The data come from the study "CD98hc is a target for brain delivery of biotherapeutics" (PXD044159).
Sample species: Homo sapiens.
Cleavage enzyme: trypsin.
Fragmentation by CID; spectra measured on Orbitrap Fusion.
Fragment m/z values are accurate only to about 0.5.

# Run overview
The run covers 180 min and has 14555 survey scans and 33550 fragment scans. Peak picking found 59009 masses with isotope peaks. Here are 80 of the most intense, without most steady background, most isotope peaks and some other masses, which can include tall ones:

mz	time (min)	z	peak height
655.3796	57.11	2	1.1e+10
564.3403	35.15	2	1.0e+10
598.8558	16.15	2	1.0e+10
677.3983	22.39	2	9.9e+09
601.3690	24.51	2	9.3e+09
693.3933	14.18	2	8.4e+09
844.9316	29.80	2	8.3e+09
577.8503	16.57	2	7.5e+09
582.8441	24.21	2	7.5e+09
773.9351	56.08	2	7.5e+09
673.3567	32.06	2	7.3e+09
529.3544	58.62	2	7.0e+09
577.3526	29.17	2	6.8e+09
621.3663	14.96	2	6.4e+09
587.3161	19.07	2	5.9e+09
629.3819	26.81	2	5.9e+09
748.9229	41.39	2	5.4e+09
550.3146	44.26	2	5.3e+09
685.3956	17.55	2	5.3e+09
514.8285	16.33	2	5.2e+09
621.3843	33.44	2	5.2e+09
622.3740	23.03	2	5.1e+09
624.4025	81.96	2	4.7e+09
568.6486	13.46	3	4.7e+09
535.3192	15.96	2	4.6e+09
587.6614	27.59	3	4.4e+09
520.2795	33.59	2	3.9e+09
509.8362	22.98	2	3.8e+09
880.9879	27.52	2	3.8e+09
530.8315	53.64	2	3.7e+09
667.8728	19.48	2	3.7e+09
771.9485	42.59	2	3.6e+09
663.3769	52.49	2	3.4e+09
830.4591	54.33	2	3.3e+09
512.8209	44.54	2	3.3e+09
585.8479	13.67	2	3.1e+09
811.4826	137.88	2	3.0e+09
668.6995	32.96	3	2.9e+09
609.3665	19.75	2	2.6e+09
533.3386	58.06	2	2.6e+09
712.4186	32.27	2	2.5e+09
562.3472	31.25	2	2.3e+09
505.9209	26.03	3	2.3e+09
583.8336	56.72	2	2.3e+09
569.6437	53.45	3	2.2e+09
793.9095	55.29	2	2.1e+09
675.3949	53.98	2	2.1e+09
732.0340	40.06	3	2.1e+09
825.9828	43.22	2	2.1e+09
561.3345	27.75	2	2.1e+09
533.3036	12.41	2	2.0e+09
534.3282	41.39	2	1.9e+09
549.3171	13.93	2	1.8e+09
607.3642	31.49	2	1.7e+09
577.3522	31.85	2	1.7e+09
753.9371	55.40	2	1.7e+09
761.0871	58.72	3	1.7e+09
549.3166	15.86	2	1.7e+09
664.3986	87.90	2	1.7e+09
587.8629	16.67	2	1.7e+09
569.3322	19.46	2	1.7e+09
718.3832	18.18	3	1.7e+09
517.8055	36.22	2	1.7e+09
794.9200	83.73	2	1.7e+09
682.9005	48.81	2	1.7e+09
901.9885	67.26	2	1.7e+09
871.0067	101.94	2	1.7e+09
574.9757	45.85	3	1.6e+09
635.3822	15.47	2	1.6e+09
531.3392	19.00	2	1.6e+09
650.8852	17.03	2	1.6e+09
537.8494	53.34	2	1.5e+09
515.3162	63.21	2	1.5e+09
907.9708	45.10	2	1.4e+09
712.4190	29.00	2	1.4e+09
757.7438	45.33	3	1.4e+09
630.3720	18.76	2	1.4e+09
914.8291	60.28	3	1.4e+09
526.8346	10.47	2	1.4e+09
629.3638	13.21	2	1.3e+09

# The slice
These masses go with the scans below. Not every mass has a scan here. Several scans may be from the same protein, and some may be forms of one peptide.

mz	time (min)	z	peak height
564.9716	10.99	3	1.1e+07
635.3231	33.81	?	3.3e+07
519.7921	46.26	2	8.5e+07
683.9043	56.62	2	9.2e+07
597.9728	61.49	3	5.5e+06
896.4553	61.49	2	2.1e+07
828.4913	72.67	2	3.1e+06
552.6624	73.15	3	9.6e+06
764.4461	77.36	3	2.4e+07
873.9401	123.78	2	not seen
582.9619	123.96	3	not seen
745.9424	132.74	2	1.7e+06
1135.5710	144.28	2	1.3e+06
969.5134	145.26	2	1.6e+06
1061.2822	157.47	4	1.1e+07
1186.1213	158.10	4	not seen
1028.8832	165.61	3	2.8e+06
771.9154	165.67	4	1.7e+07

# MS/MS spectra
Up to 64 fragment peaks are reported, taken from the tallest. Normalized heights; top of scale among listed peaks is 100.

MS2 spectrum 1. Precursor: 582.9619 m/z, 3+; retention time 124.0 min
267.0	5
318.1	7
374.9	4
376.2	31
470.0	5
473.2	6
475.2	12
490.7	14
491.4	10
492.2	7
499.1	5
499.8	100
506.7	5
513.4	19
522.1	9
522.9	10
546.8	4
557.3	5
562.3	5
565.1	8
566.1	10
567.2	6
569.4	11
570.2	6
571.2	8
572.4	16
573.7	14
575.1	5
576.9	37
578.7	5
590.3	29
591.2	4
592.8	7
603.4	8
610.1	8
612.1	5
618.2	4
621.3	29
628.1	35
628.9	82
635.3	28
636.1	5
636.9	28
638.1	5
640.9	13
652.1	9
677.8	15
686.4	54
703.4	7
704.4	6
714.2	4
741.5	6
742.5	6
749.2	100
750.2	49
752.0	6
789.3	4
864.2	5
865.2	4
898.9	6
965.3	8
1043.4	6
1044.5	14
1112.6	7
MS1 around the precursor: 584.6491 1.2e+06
Best hit: TYQIGWDTFC[Carbamidomethyl]VK[TMT6plex]
Confidence: very strong, 99%
Fragment assignments: y3^2 318.1, y1 376.2, y2 475.2, y6-18^2 490.7, y6^2 499.8, p-18^3 576.9, y7^2 592.8, y3-17 618.2, y8^2 621.3, y3 635.3, b10^2 636.9, y9^2 677.8, b11^2 686.4, b6 749.2, b6 iso1 750.2, b7 864.2, b8 965.3, b9 1112.6

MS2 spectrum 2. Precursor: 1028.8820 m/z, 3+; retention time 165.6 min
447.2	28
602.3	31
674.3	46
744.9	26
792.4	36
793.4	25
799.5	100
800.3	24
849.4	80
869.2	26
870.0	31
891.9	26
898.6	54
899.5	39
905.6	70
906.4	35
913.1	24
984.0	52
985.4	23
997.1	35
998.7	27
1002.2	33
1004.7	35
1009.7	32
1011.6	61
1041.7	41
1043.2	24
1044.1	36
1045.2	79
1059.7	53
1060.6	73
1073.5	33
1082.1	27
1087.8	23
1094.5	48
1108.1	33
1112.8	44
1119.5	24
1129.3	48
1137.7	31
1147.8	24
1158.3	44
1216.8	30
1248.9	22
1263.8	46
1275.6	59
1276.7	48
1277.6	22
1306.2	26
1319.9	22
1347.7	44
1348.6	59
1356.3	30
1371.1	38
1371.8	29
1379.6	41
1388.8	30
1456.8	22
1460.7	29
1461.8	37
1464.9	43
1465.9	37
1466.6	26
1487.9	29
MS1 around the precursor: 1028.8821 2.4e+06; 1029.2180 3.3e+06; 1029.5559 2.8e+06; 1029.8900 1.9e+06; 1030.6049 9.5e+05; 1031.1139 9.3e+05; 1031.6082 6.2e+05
Best hit: [TMT6plex]-VFNTTPDDLDLHVIYDVSHNIAK[TMT6plex]
Confidence: very strong, 99%
Fragment assignments: y2 447.2, y4 674.3, y11^2 744.9, b5 792.4, b12^2 799.5, b13^2 849.4, y13^2 870.0, y6 898.6, y6 iso1 899.5, b14^2 905.6, y15^2 984.0, b7 1004.7, y8 1112.8, b8 1119.5, b18^2 1137.7, y9 1275.6, y9 iso1 1276.7, b21^2 1319.9, b10 1347.7, y10-17 1371.8, y10 1388.8, b11 1460.7, y11 1487.9

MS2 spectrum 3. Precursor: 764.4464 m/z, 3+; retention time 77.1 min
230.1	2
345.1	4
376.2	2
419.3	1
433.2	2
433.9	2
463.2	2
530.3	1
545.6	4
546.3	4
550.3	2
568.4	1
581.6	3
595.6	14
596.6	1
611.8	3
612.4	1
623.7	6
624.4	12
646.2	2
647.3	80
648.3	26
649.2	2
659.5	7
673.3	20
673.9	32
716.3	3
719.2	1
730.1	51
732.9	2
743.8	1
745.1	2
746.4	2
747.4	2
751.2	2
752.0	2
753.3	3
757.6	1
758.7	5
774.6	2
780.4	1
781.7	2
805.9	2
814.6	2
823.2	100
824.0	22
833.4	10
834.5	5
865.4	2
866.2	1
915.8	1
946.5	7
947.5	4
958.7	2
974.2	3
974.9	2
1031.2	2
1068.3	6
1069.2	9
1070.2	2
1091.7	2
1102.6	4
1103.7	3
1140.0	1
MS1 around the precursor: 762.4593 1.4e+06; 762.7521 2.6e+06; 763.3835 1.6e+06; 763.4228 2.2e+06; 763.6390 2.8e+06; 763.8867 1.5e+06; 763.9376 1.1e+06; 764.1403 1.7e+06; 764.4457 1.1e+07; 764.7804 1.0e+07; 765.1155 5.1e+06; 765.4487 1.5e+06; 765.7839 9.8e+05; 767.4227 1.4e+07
Best hit: [TMT6plex]-DYK[TMT6plex]PQVGVIADPSSK[TMT6plex]
Confidence: very strong, 99%
Fragment assignments: b1 345.1, b6^2 or y13^3 595.6, b7^2 624.4, y4 647.3, y4 iso1 648.3, b8^2 673.3, b9^2 730.1, b11^2 823.2, y6 833.4, y6 iso1 834.5, b3 865.4, b3 iso1 866.2, y7 946.5, y7 iso1 947.5, b14^2 958.7, y14^2 974.2, y9 1102.6, y9 iso1 1103.7

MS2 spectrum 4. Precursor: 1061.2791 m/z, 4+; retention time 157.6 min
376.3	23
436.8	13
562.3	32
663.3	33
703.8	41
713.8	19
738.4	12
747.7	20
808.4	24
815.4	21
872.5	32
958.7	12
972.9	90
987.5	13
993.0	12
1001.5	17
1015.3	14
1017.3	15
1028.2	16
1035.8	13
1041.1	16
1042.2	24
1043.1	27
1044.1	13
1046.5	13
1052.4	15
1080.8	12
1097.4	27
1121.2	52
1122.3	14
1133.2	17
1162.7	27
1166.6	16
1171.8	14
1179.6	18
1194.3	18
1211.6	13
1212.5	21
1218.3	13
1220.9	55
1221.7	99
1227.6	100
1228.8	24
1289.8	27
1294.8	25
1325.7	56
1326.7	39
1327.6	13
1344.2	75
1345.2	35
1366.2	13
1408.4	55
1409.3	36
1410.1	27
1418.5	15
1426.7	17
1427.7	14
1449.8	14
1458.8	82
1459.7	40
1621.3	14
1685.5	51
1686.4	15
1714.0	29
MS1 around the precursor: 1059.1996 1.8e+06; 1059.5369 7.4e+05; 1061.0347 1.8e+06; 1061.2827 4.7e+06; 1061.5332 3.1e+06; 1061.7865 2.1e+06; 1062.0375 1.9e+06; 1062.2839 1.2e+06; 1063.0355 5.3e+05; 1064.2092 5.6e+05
Best hit: [TMT6plex]-GSETSHC[Carbamidomethyl]FTGLSPDTDYGVTVFVQ[Deamidated]TPNLEGPGVSVK[TMT6plex]
Confidence: weak, 45%
Lower-ranked matches: [TMT6plex]-GSETSHC[Carbamidomethyl]FTGLSPDTDYGVTVFVQTPNLEGPGVSVK[TMT6plex] selected as M+1 (weak, 45%); [TMT6plex]-GSETSHC[Carbamidomethyl]FTGLSPDTDYGVTVFVQTPN[Deamidated]LEGPGVSVK[TMT6plex] (very weak, 5%)
Fragment assignments (best match): y1 376.3, y7^2 436.8, y3 562.3, y11^2 or a5 663.3, b11^2 703.8, y12^2 713.8, y6 815.4, y7 872.5, y8 1001.5, b17^2 1043.1, b19^2 1121.2, b20-18^2 1162.7, b20^2 1171.8, y10-17 1211.6, b21^2 1220.9, b22^2 1294.8, y11 1325.7, b23^2 1344.2, y24-18^2 1366.2, b24^2 1408.4, y25^2 1418.5, y12 1426.7, y12 iso1 1427.7, b28^2 1621.3, b29^2 1685.5

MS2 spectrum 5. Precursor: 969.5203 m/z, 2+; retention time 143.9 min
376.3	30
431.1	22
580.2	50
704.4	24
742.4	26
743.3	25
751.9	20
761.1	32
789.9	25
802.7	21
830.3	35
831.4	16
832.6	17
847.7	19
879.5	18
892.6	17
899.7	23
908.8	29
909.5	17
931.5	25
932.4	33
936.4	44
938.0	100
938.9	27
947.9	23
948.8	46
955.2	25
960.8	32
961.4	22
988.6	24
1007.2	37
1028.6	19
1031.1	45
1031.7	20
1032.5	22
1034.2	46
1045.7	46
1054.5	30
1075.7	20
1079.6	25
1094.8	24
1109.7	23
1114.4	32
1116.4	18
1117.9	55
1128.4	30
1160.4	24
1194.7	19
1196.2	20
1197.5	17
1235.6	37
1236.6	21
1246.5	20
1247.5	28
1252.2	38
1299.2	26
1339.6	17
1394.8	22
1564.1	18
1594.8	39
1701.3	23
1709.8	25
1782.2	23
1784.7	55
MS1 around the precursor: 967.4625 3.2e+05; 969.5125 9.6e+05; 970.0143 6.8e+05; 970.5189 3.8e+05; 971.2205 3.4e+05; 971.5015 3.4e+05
Best hit: [TMT6plex]-DLSFSEVTSYGFK[TMT6plex]
Confidence: strong, 90%
Fragment assignments: y1 376.3, y3 580.2, y5 830.3, y5 iso1 831.4, y6 931.5, p-18^2 960.8, y9 1246.5

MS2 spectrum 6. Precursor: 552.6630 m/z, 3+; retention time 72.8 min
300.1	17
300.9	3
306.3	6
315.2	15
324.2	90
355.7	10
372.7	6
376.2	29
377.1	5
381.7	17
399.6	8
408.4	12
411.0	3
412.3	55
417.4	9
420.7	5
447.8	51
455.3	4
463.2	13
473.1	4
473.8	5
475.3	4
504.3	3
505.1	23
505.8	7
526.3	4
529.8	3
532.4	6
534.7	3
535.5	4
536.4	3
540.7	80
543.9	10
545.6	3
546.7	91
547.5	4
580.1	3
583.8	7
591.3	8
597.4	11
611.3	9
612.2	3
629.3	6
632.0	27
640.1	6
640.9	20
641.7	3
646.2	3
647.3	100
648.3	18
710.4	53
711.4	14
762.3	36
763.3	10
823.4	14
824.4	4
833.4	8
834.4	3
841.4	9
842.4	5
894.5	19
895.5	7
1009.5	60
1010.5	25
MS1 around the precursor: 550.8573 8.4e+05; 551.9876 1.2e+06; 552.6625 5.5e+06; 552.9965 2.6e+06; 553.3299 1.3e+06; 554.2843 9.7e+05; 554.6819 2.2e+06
Compared with scan 3, this peptide measures about 635.35 Da lighter. Recurring here: scan 3's y4 and y6. Shifted by that mass, divided by the ion's charge: that scan's b8^2 to 355.7 (b5^2 here), b9^2 to 412.3 (b6^2 here), b11^2 to 505.1 (b8^2 here), b14^2 to 640.9 (b11^2 here).
Best hit: [TMT6plex]-PQVGVIADPSSK[TMT6plex]
Confidence: very strong, 99%
Fragment assignments: y4^2 324.2, b5^2 355.7, y1 376.2, y1 iso1 377.1, y5^2 381.7, y6-18^2 408.4, b6^2 412.3, y6^2 417.4, b7^2 447.8, b2 455.3, y2 463.2, y7^2 473.8, b8^2 505.1, a3 526.3, p-18^3 546.7, b10^2 597.4, b4 611.3, b4 iso1 612.2, y4-18 629.3, b11-18^2 632.0, b11^2 640.9, y4 647.3, y4 iso1 648.3, b5 710.4, b5 iso1 711.4, y5 762.3, y5 iso1 763.3, b6 823.4, b6 iso1 824.4, y6 833.4, y6 iso1 834.4, b7 894.5, b7 iso1 895.5, b8 1009.5, b8 iso1 1010.5

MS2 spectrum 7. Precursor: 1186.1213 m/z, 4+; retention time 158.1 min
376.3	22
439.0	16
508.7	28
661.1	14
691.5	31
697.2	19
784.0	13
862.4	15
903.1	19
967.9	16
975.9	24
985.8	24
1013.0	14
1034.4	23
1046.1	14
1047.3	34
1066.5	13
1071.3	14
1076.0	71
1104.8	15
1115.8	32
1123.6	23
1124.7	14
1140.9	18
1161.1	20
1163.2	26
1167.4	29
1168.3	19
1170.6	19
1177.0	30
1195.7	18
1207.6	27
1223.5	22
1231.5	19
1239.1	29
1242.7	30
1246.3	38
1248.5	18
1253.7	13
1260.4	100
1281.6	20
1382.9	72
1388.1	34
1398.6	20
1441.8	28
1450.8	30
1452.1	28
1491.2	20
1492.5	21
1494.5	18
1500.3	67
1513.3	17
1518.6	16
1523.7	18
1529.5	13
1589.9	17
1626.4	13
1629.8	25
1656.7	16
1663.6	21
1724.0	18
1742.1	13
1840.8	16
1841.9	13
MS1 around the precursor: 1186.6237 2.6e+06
Best hit: [TMT6plex]-DLFSQTLYTVSVSAVHDEGESPPVTAQETTRPVPAPTNLK[TMT6plex] selected as M+1
Confidence: very weak, 15%
Lower-ranked matches: [TMT6plex]-DLFSQ[Deamidated]TLYTVSVSAVHDEGESPPVTAQETTRPVPAPTNLK[TMT6plex] (very weak, 15%); another sequence or form (moderate, 70%)
Fragment assignments (best match): y1 376.3, b17^2 1047.3, y19^2 1123.6, y20^2 1167.4, b20-18^2 1195.7, y21^2 1231.5, b21-18^2 1239.1, b21^2 1248.5, y22^2 1260.4, b9-17 1281.6, y25-18^2 1441.8, y25^2 1450.8, y26^2 1500.3, y12 1523.7, y30-18^2 1663.6, b14-18 1724.0, b14 1742.1

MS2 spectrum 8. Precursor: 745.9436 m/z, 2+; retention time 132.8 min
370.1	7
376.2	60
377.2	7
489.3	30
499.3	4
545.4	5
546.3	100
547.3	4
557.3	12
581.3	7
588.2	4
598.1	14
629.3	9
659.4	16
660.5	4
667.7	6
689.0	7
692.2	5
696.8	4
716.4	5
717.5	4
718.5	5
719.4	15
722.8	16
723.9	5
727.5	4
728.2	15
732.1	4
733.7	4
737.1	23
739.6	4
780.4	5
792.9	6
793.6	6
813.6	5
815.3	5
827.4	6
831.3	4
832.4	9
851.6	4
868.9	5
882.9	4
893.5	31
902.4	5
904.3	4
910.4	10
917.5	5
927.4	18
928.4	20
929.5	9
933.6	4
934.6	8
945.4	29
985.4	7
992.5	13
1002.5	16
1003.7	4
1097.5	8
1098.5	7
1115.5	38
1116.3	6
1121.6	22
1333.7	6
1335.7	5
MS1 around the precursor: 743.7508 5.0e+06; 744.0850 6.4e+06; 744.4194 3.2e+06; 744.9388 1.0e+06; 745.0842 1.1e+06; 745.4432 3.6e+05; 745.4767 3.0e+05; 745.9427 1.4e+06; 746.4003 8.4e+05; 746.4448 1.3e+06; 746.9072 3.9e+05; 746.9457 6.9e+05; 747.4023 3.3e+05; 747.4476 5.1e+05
Best hit: NVGVEVFSLGIK[TMT6plex]
Confidence: very strong, 99%
Fragment assignments: b4 370.1, y1 376.2, y1 iso1 377.2, y2 489.3, b5 499.3, y3 546.3, y3 iso1 547.3, b6-17 581.3, b6 598.1, y4 659.4, y4 iso1 660.5, y11^2 689.0, b7-17 728.2, p-18^2 737.1, b8-17 815.3, b8 832.4, y6 893.5, b9-18 927.4, b9-17 928.4, b9-17 iso1 929.5, b9 945.4, b10-17 985.4, y7 992.5, b10 1002.5, b10 iso1 1003.7, b11-18 1097.5, b11 1115.5, y8 1121.6

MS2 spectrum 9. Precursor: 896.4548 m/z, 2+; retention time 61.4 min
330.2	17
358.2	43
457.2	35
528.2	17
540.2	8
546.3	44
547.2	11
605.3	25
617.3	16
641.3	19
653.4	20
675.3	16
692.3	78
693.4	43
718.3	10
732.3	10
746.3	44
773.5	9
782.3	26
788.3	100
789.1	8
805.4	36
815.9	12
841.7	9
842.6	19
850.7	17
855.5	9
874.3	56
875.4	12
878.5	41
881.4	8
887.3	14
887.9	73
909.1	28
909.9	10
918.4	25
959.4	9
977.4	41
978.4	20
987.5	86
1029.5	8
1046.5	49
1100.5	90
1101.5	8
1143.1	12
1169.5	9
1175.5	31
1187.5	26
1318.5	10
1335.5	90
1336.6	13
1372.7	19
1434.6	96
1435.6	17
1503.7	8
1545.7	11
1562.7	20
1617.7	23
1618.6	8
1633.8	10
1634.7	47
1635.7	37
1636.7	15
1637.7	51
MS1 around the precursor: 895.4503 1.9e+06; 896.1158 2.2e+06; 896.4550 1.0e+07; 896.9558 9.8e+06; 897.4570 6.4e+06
Best hit: [TMT6plex]-QVC[Carbamidomethyl]EQLISGQMNR
Confidence: very strong, 99%
Fragment assignments: a1 330.2, b1 358.2, b2 457.2, y5 605.3, b3 617.3, y6-17 675.3, y6 692.3, y6 iso1 693.4, a4 718.3, b4 746.3, y7-17 788.3, y7-17 iso1 789.1, y7 805.4, b5 874.3, b5 iso1 875.4, p-18^2 887.9, y8 918.4, a6 959.4, b6 987.5, y9-17 1029.5, y9 1046.5, b7 1100.5, b7 iso1 1101.5, b8-18 1169.5, y10 1175.5, b8 1187.5, y11-17 1318.5, y11 1335.5, y11 iso1 1336.6, b10 1372.7, y12 1434.6, y12 iso1 1435.6, b11 1503.7, b12 1617.7, b12 iso1 1618.6

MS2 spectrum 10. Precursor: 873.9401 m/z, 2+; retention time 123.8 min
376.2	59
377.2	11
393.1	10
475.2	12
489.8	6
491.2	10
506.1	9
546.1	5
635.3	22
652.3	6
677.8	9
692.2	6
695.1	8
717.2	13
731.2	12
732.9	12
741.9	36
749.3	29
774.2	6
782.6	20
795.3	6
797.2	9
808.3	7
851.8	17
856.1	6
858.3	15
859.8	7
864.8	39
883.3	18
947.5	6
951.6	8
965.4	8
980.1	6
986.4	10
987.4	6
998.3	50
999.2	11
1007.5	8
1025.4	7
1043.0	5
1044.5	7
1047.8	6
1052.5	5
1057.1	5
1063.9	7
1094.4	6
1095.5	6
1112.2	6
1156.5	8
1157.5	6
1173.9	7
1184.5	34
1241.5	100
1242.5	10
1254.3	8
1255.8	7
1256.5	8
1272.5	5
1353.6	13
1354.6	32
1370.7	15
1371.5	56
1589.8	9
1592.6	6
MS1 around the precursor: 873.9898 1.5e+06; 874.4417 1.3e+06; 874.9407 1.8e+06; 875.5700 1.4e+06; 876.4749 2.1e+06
Same neutral mass as scan 1, in a different charge state and at about the same time. Shared peaks include that scan's b6, b8, y1, y2, y3 and y9^2.
Best hit: TYQIGWDTFC[Carbamidomethyl]VK[TMT6plex]
Confidence: very strong, 99%
Fragment assignments: y1 376.2, y1 iso1 377.2, b3 393.1, y2 475.2, b4 506.1, b5-17 546.1, y3 635.3, y9^2 677.8, b6-18 731.2, y10-18^2 732.9, y10^2 741.9, b6 749.3, p-18^2 864.8, y5 883.3, b8 965.4, y6 998.3, y6 iso1 999.2, b9-18 1094.4, y7 1184.5, y8 1241.5, y8 iso1 1242.5, b10-18 1254.3, b10 1272.5, b11-18 1353.6, y9 1354.6, b11 1371.5

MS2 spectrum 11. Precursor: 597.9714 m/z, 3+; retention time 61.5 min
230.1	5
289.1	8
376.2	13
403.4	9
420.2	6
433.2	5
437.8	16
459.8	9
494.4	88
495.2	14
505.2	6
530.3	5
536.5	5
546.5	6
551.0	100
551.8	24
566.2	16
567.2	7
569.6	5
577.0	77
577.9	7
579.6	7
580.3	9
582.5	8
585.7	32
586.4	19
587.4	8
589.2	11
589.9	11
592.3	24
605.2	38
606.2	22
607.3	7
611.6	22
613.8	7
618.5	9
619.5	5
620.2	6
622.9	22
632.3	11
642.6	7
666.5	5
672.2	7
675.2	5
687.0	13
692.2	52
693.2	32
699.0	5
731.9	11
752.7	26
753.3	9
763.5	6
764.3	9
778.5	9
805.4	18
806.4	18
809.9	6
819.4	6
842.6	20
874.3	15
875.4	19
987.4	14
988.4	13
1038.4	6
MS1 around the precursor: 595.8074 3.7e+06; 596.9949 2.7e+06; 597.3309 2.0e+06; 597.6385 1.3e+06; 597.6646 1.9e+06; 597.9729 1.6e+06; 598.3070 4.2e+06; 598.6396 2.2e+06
Same neutral mass as scan 9, in a different charge state and at about the same time. Shared peaks include scan 9's b5, b6, y5, y6 and y7.
Best hit: [TMT6plex]-QVC[Carbamidomethyl]EQLISGQMNR
Confidence: very strong, 99%
Fragment assignments: y2 289.1, y7^2 403.4, y3 420.2, y8^2 459.8, b6^2 494.4, b7^2 551.0, a3 589.2, y5 605.2, b9-18^2 613.8, b9^2 622.9, y6-17 675.2, b10^2 687.0, y6 692.2, y7 805.4, b5 874.3, b6 987.4

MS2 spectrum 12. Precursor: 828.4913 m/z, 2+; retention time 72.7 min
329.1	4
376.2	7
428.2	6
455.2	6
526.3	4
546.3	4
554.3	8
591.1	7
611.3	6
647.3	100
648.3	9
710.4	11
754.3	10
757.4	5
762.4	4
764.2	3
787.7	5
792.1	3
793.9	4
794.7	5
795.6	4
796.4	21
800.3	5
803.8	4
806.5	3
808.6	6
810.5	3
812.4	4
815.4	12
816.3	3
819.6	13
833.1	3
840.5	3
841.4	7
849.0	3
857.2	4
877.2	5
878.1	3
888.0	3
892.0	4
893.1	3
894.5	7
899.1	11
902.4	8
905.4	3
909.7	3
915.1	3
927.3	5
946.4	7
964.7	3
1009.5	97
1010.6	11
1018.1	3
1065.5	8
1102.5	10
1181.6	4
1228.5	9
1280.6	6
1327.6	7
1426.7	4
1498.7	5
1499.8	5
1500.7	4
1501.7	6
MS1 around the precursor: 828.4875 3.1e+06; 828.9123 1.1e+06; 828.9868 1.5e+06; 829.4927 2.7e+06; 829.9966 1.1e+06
The same neutral mass as scan 6, at another charge and at about the same time. Recurring here: scan 6's b2, b4, b5, b7, b8, y1, y4 and y5.
Best hit: [TMT6plex]-PQVGVIADPSSK[TMT6plex]
Confidence: very strong, 99%
Fragment assignments: y1 376.2, b2 455.2, a3 526.3, b3 554.3, b4 611.3, y4 647.3, y4 iso1 648.3, b5 710.4, y5 762.4, b6-17 806.5, y6-18 815.4, p-18^2 819.6, b7 894.5, y7 946.4, b8 1009.5, b8 iso1 1010.6, y9 1102.5, b11 1280.6

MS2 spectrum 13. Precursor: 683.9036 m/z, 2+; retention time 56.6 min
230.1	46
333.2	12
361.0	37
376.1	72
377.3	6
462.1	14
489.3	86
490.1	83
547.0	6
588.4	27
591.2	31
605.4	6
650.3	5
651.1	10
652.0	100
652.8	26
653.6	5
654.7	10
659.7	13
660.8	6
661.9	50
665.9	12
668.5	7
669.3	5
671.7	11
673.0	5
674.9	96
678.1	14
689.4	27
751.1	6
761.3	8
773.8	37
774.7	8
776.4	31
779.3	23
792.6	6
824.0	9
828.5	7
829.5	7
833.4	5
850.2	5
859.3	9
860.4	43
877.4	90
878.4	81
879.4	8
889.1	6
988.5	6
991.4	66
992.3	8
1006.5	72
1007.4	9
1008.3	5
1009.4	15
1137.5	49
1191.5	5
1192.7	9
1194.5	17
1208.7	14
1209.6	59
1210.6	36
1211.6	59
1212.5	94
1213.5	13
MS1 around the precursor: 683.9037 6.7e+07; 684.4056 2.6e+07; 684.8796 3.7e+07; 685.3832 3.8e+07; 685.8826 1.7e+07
Best hit: [TMT6plex]-METSTVLK[TMT6plex]
Confidence: very strong, 99%
Fragment assignments: a1 333.2, b1 361.0, y1 376.1, y1 iso1 377.3, a2 462.1, y2 489.3, y3 588.4, b3 591.2, a4 650.3, p-18^2 674.9, y4 689.4, b5-18 761.3, y5 776.4, b5 779.3, b6-18 860.4, y6 877.4, y7-18 988.5, b7 991.4, b7 iso1 992.3, y7 1006.5, y7 iso1 1007.4

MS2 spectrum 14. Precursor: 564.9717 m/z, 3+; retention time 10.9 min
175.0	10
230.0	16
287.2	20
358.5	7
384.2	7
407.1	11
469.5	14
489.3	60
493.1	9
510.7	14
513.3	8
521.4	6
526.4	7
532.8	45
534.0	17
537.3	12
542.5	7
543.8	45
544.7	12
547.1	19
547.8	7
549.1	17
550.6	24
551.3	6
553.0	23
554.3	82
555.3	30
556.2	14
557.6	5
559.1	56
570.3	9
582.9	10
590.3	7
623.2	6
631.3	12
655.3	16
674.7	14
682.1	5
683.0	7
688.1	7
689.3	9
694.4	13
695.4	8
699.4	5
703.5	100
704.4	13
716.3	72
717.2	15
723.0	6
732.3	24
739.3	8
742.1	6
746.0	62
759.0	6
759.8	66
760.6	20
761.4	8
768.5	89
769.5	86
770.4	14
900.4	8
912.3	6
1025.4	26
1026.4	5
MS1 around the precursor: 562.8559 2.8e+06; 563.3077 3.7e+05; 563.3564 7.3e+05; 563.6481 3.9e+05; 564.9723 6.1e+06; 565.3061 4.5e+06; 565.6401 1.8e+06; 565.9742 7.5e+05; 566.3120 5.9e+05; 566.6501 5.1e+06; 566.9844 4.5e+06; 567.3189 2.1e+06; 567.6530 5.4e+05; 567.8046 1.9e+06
Best hit: [TMT6plex]-GPP[Oxidation]GPP[Oxidation]GRP[Oxidation]GNSGIR
Confidence: moderate, 70%
Lower-ranked matches: another sequence or form (very weak, 30%)
Fragment assignments: y1 175.0, b1 287.2, y7^2 358.5, b2 384.2, b8^2 489.3, b4 554.3, b4 iso1 555.3, p-18^3 559.1, y11^2 570.3, b11^2 631.3, y13^2 655.3, b12^2 674.7, b13-18^2 694.4, y7-17 699.4, b13^2 703.5, y7 716.3, y7 iso1 717.2, b14^2 759.8

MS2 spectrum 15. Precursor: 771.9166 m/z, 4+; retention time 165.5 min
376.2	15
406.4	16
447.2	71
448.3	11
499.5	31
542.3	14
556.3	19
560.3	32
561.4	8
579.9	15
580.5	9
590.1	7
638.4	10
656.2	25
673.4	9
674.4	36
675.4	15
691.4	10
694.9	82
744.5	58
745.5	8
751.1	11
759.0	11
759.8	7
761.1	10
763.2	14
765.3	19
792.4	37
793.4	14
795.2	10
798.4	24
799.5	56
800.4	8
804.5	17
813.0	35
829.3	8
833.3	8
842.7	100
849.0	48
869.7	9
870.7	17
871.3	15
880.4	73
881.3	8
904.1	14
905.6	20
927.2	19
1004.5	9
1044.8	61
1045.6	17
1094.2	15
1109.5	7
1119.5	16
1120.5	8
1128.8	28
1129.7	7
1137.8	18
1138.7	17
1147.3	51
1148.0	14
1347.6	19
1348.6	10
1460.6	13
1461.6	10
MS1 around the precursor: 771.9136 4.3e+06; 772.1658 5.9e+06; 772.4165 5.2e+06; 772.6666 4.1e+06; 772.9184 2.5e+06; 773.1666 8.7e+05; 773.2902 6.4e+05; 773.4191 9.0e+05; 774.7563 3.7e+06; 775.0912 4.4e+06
Same neutral mass as scan 2, at another charge and at about the same time. Recurring here: that scan's b12^2, b13^2, b14^2, b18^2, y2, y4, y11^2 and y13^2.
Best hit: [TMT6plex]-VFNTTPDDLDLHVIYDVSHNIAK[TMT6plex]
Confidence: very strong, 99%
Fragment assignments: y1 376.2, y5^2 406.4, y2 447.2, y7^2 499.5, y3-18 or y12^3 542.3, y3 560.3, y3 iso1 561.4, b3 590.1, y9^2 638.4, y15^3 656.2, b4-18 673.4, y4 674.4, y4 iso1 675.4, b4 691.4, y11^2 744.5, y18^3 765.3, b5 792.4, b12^2 799.5, y12^2 813.0, b20^3 842.7, b13^2 849.0, y13^2 869.7, y21^3 870.7, b21^3 880.4, b14^2 905.6, y14^2 927.2, b7 1004.5, b16^2 1044.8, b17^2 1094.2, b8 1119.5, b8 iso1 1120.5, b18^2 1137.8, y18^2 1147.3, b10 1347.6, b10 iso1 1348.6, b11 1460.6, b11 iso1 1461.6

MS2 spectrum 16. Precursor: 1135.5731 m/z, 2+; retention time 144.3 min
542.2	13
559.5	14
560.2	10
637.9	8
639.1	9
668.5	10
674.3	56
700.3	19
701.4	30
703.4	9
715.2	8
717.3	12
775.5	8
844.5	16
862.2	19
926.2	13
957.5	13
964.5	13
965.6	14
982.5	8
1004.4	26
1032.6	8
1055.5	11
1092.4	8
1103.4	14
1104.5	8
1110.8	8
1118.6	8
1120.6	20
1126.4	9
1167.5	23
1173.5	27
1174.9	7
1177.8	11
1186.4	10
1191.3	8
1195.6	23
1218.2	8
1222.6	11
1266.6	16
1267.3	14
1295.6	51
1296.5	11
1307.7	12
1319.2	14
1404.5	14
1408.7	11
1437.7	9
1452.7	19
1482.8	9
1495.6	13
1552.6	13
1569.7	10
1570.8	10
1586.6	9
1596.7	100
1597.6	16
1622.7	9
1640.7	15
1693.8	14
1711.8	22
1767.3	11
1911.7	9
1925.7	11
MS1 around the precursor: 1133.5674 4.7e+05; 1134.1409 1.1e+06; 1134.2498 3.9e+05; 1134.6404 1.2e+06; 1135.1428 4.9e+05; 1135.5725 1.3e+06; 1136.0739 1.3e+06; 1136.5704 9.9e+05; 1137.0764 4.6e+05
Best hit: [TMT6plex]-DITDTSIGAYWTSAPGMVR
Confidence: very strong, 99%
Fragment assignments: b4 674.3, y7-17 700.3, y7 717.3, b5 775.5, b6-18 844.5, b7-18 957.5, y9 1004.4, b8 1032.6, b9 1103.4, b9 iso1 1104.5, p-18^2 1126.4, y10 1167.5, b10 1266.6, y12 1295.6, y12 iso1 1296.5, y13 1408.7, b11 1452.7, y14 1495.6, y15 1596.7, y15 iso1 1597.6, b13-18 1622.7, b13 1640.7, b14-18 or y16-18 1693.8, y16 or b14 1711.8

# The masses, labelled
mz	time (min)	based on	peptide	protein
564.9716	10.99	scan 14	[TMT6plex]-GPP[Oxidation]GPP[Oxidation]GRP[Oxidation]GNSGIR (uncertain)	COL12A1, if the peptide is right
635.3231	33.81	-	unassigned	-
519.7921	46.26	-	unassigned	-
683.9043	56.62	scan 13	[TMT6plex]-METSTVLK[TMT6plex]	COL12A1
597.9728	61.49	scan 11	[TMT6plex]-QVC[Carbamidomethyl]EQLISGQMNR	COL12A1
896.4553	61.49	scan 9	[TMT6plex]-QVC[Carbamidomethyl]EQLISGQMNR	COL12A1
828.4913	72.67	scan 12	[TMT6plex]-PQVGVIADPSSK[TMT6plex]	COL12A1
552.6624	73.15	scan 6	[TMT6plex]-PQVGVIADPSSK[TMT6plex]	COL12A1
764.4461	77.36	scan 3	[TMT6plex]-DYK[TMT6plex]PQVGVIADPSSK[TMT6plex]	COL12A1
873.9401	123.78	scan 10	TYQIGWDTFC[Carbamidomethyl]VK[TMT6plex]	COL12A1
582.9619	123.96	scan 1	TYQIGWDTFC[Carbamidomethyl]VK[TMT6plex]	COL12A1
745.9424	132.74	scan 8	NVGVEVFSLGIK[TMT6plex]	COL12A1
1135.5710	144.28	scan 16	[TMT6plex]-DITDTSIGAYWTSAPGMVR	COL12A1
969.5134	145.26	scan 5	[TMT6plex]-DLSFSEVTSYGFK[TMT6plex]	COL12A1
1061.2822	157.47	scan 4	[TMT6plex]-GSETSHC[Carbamidomethyl]FTGLSPDTDYGVTVFVQ[Deamidated]TPNLEGPGVSVK[TMT6plex] (modification uncertain)	COL12A1
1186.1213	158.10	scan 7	[TMT6plex]-DLFSQTLYTVSVSAVHDEGESPPVTAQETTRPVPAPTNLK[TMT6plex] selected as M+1 (only a guess)	COL12A1, if the peptide is right
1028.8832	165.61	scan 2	[TMT6plex]-VFNTTPDDLDLHVIYDVSHNIAK[TMT6plex]	RTCB
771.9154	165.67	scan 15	[TMT6plex]-VFNTTPDDLDLHVIYDVSHNIAK[TMT6plex]	RTCB

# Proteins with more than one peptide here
- Scans 1, 3, 4, 5, 6, 8, 9, 10, 11, 12, 13 and 16: 9 peptides of Collagen alpha-1(XII) chain (COL12A1, Q99715). These scans cover residues 266-277, 637-649, 915-933, 1435-1442, 2212-2223, 2252-2287, 2603-2617 and 2910-2922 of its 3063 residues. Scans 7 and 14 may belong here too.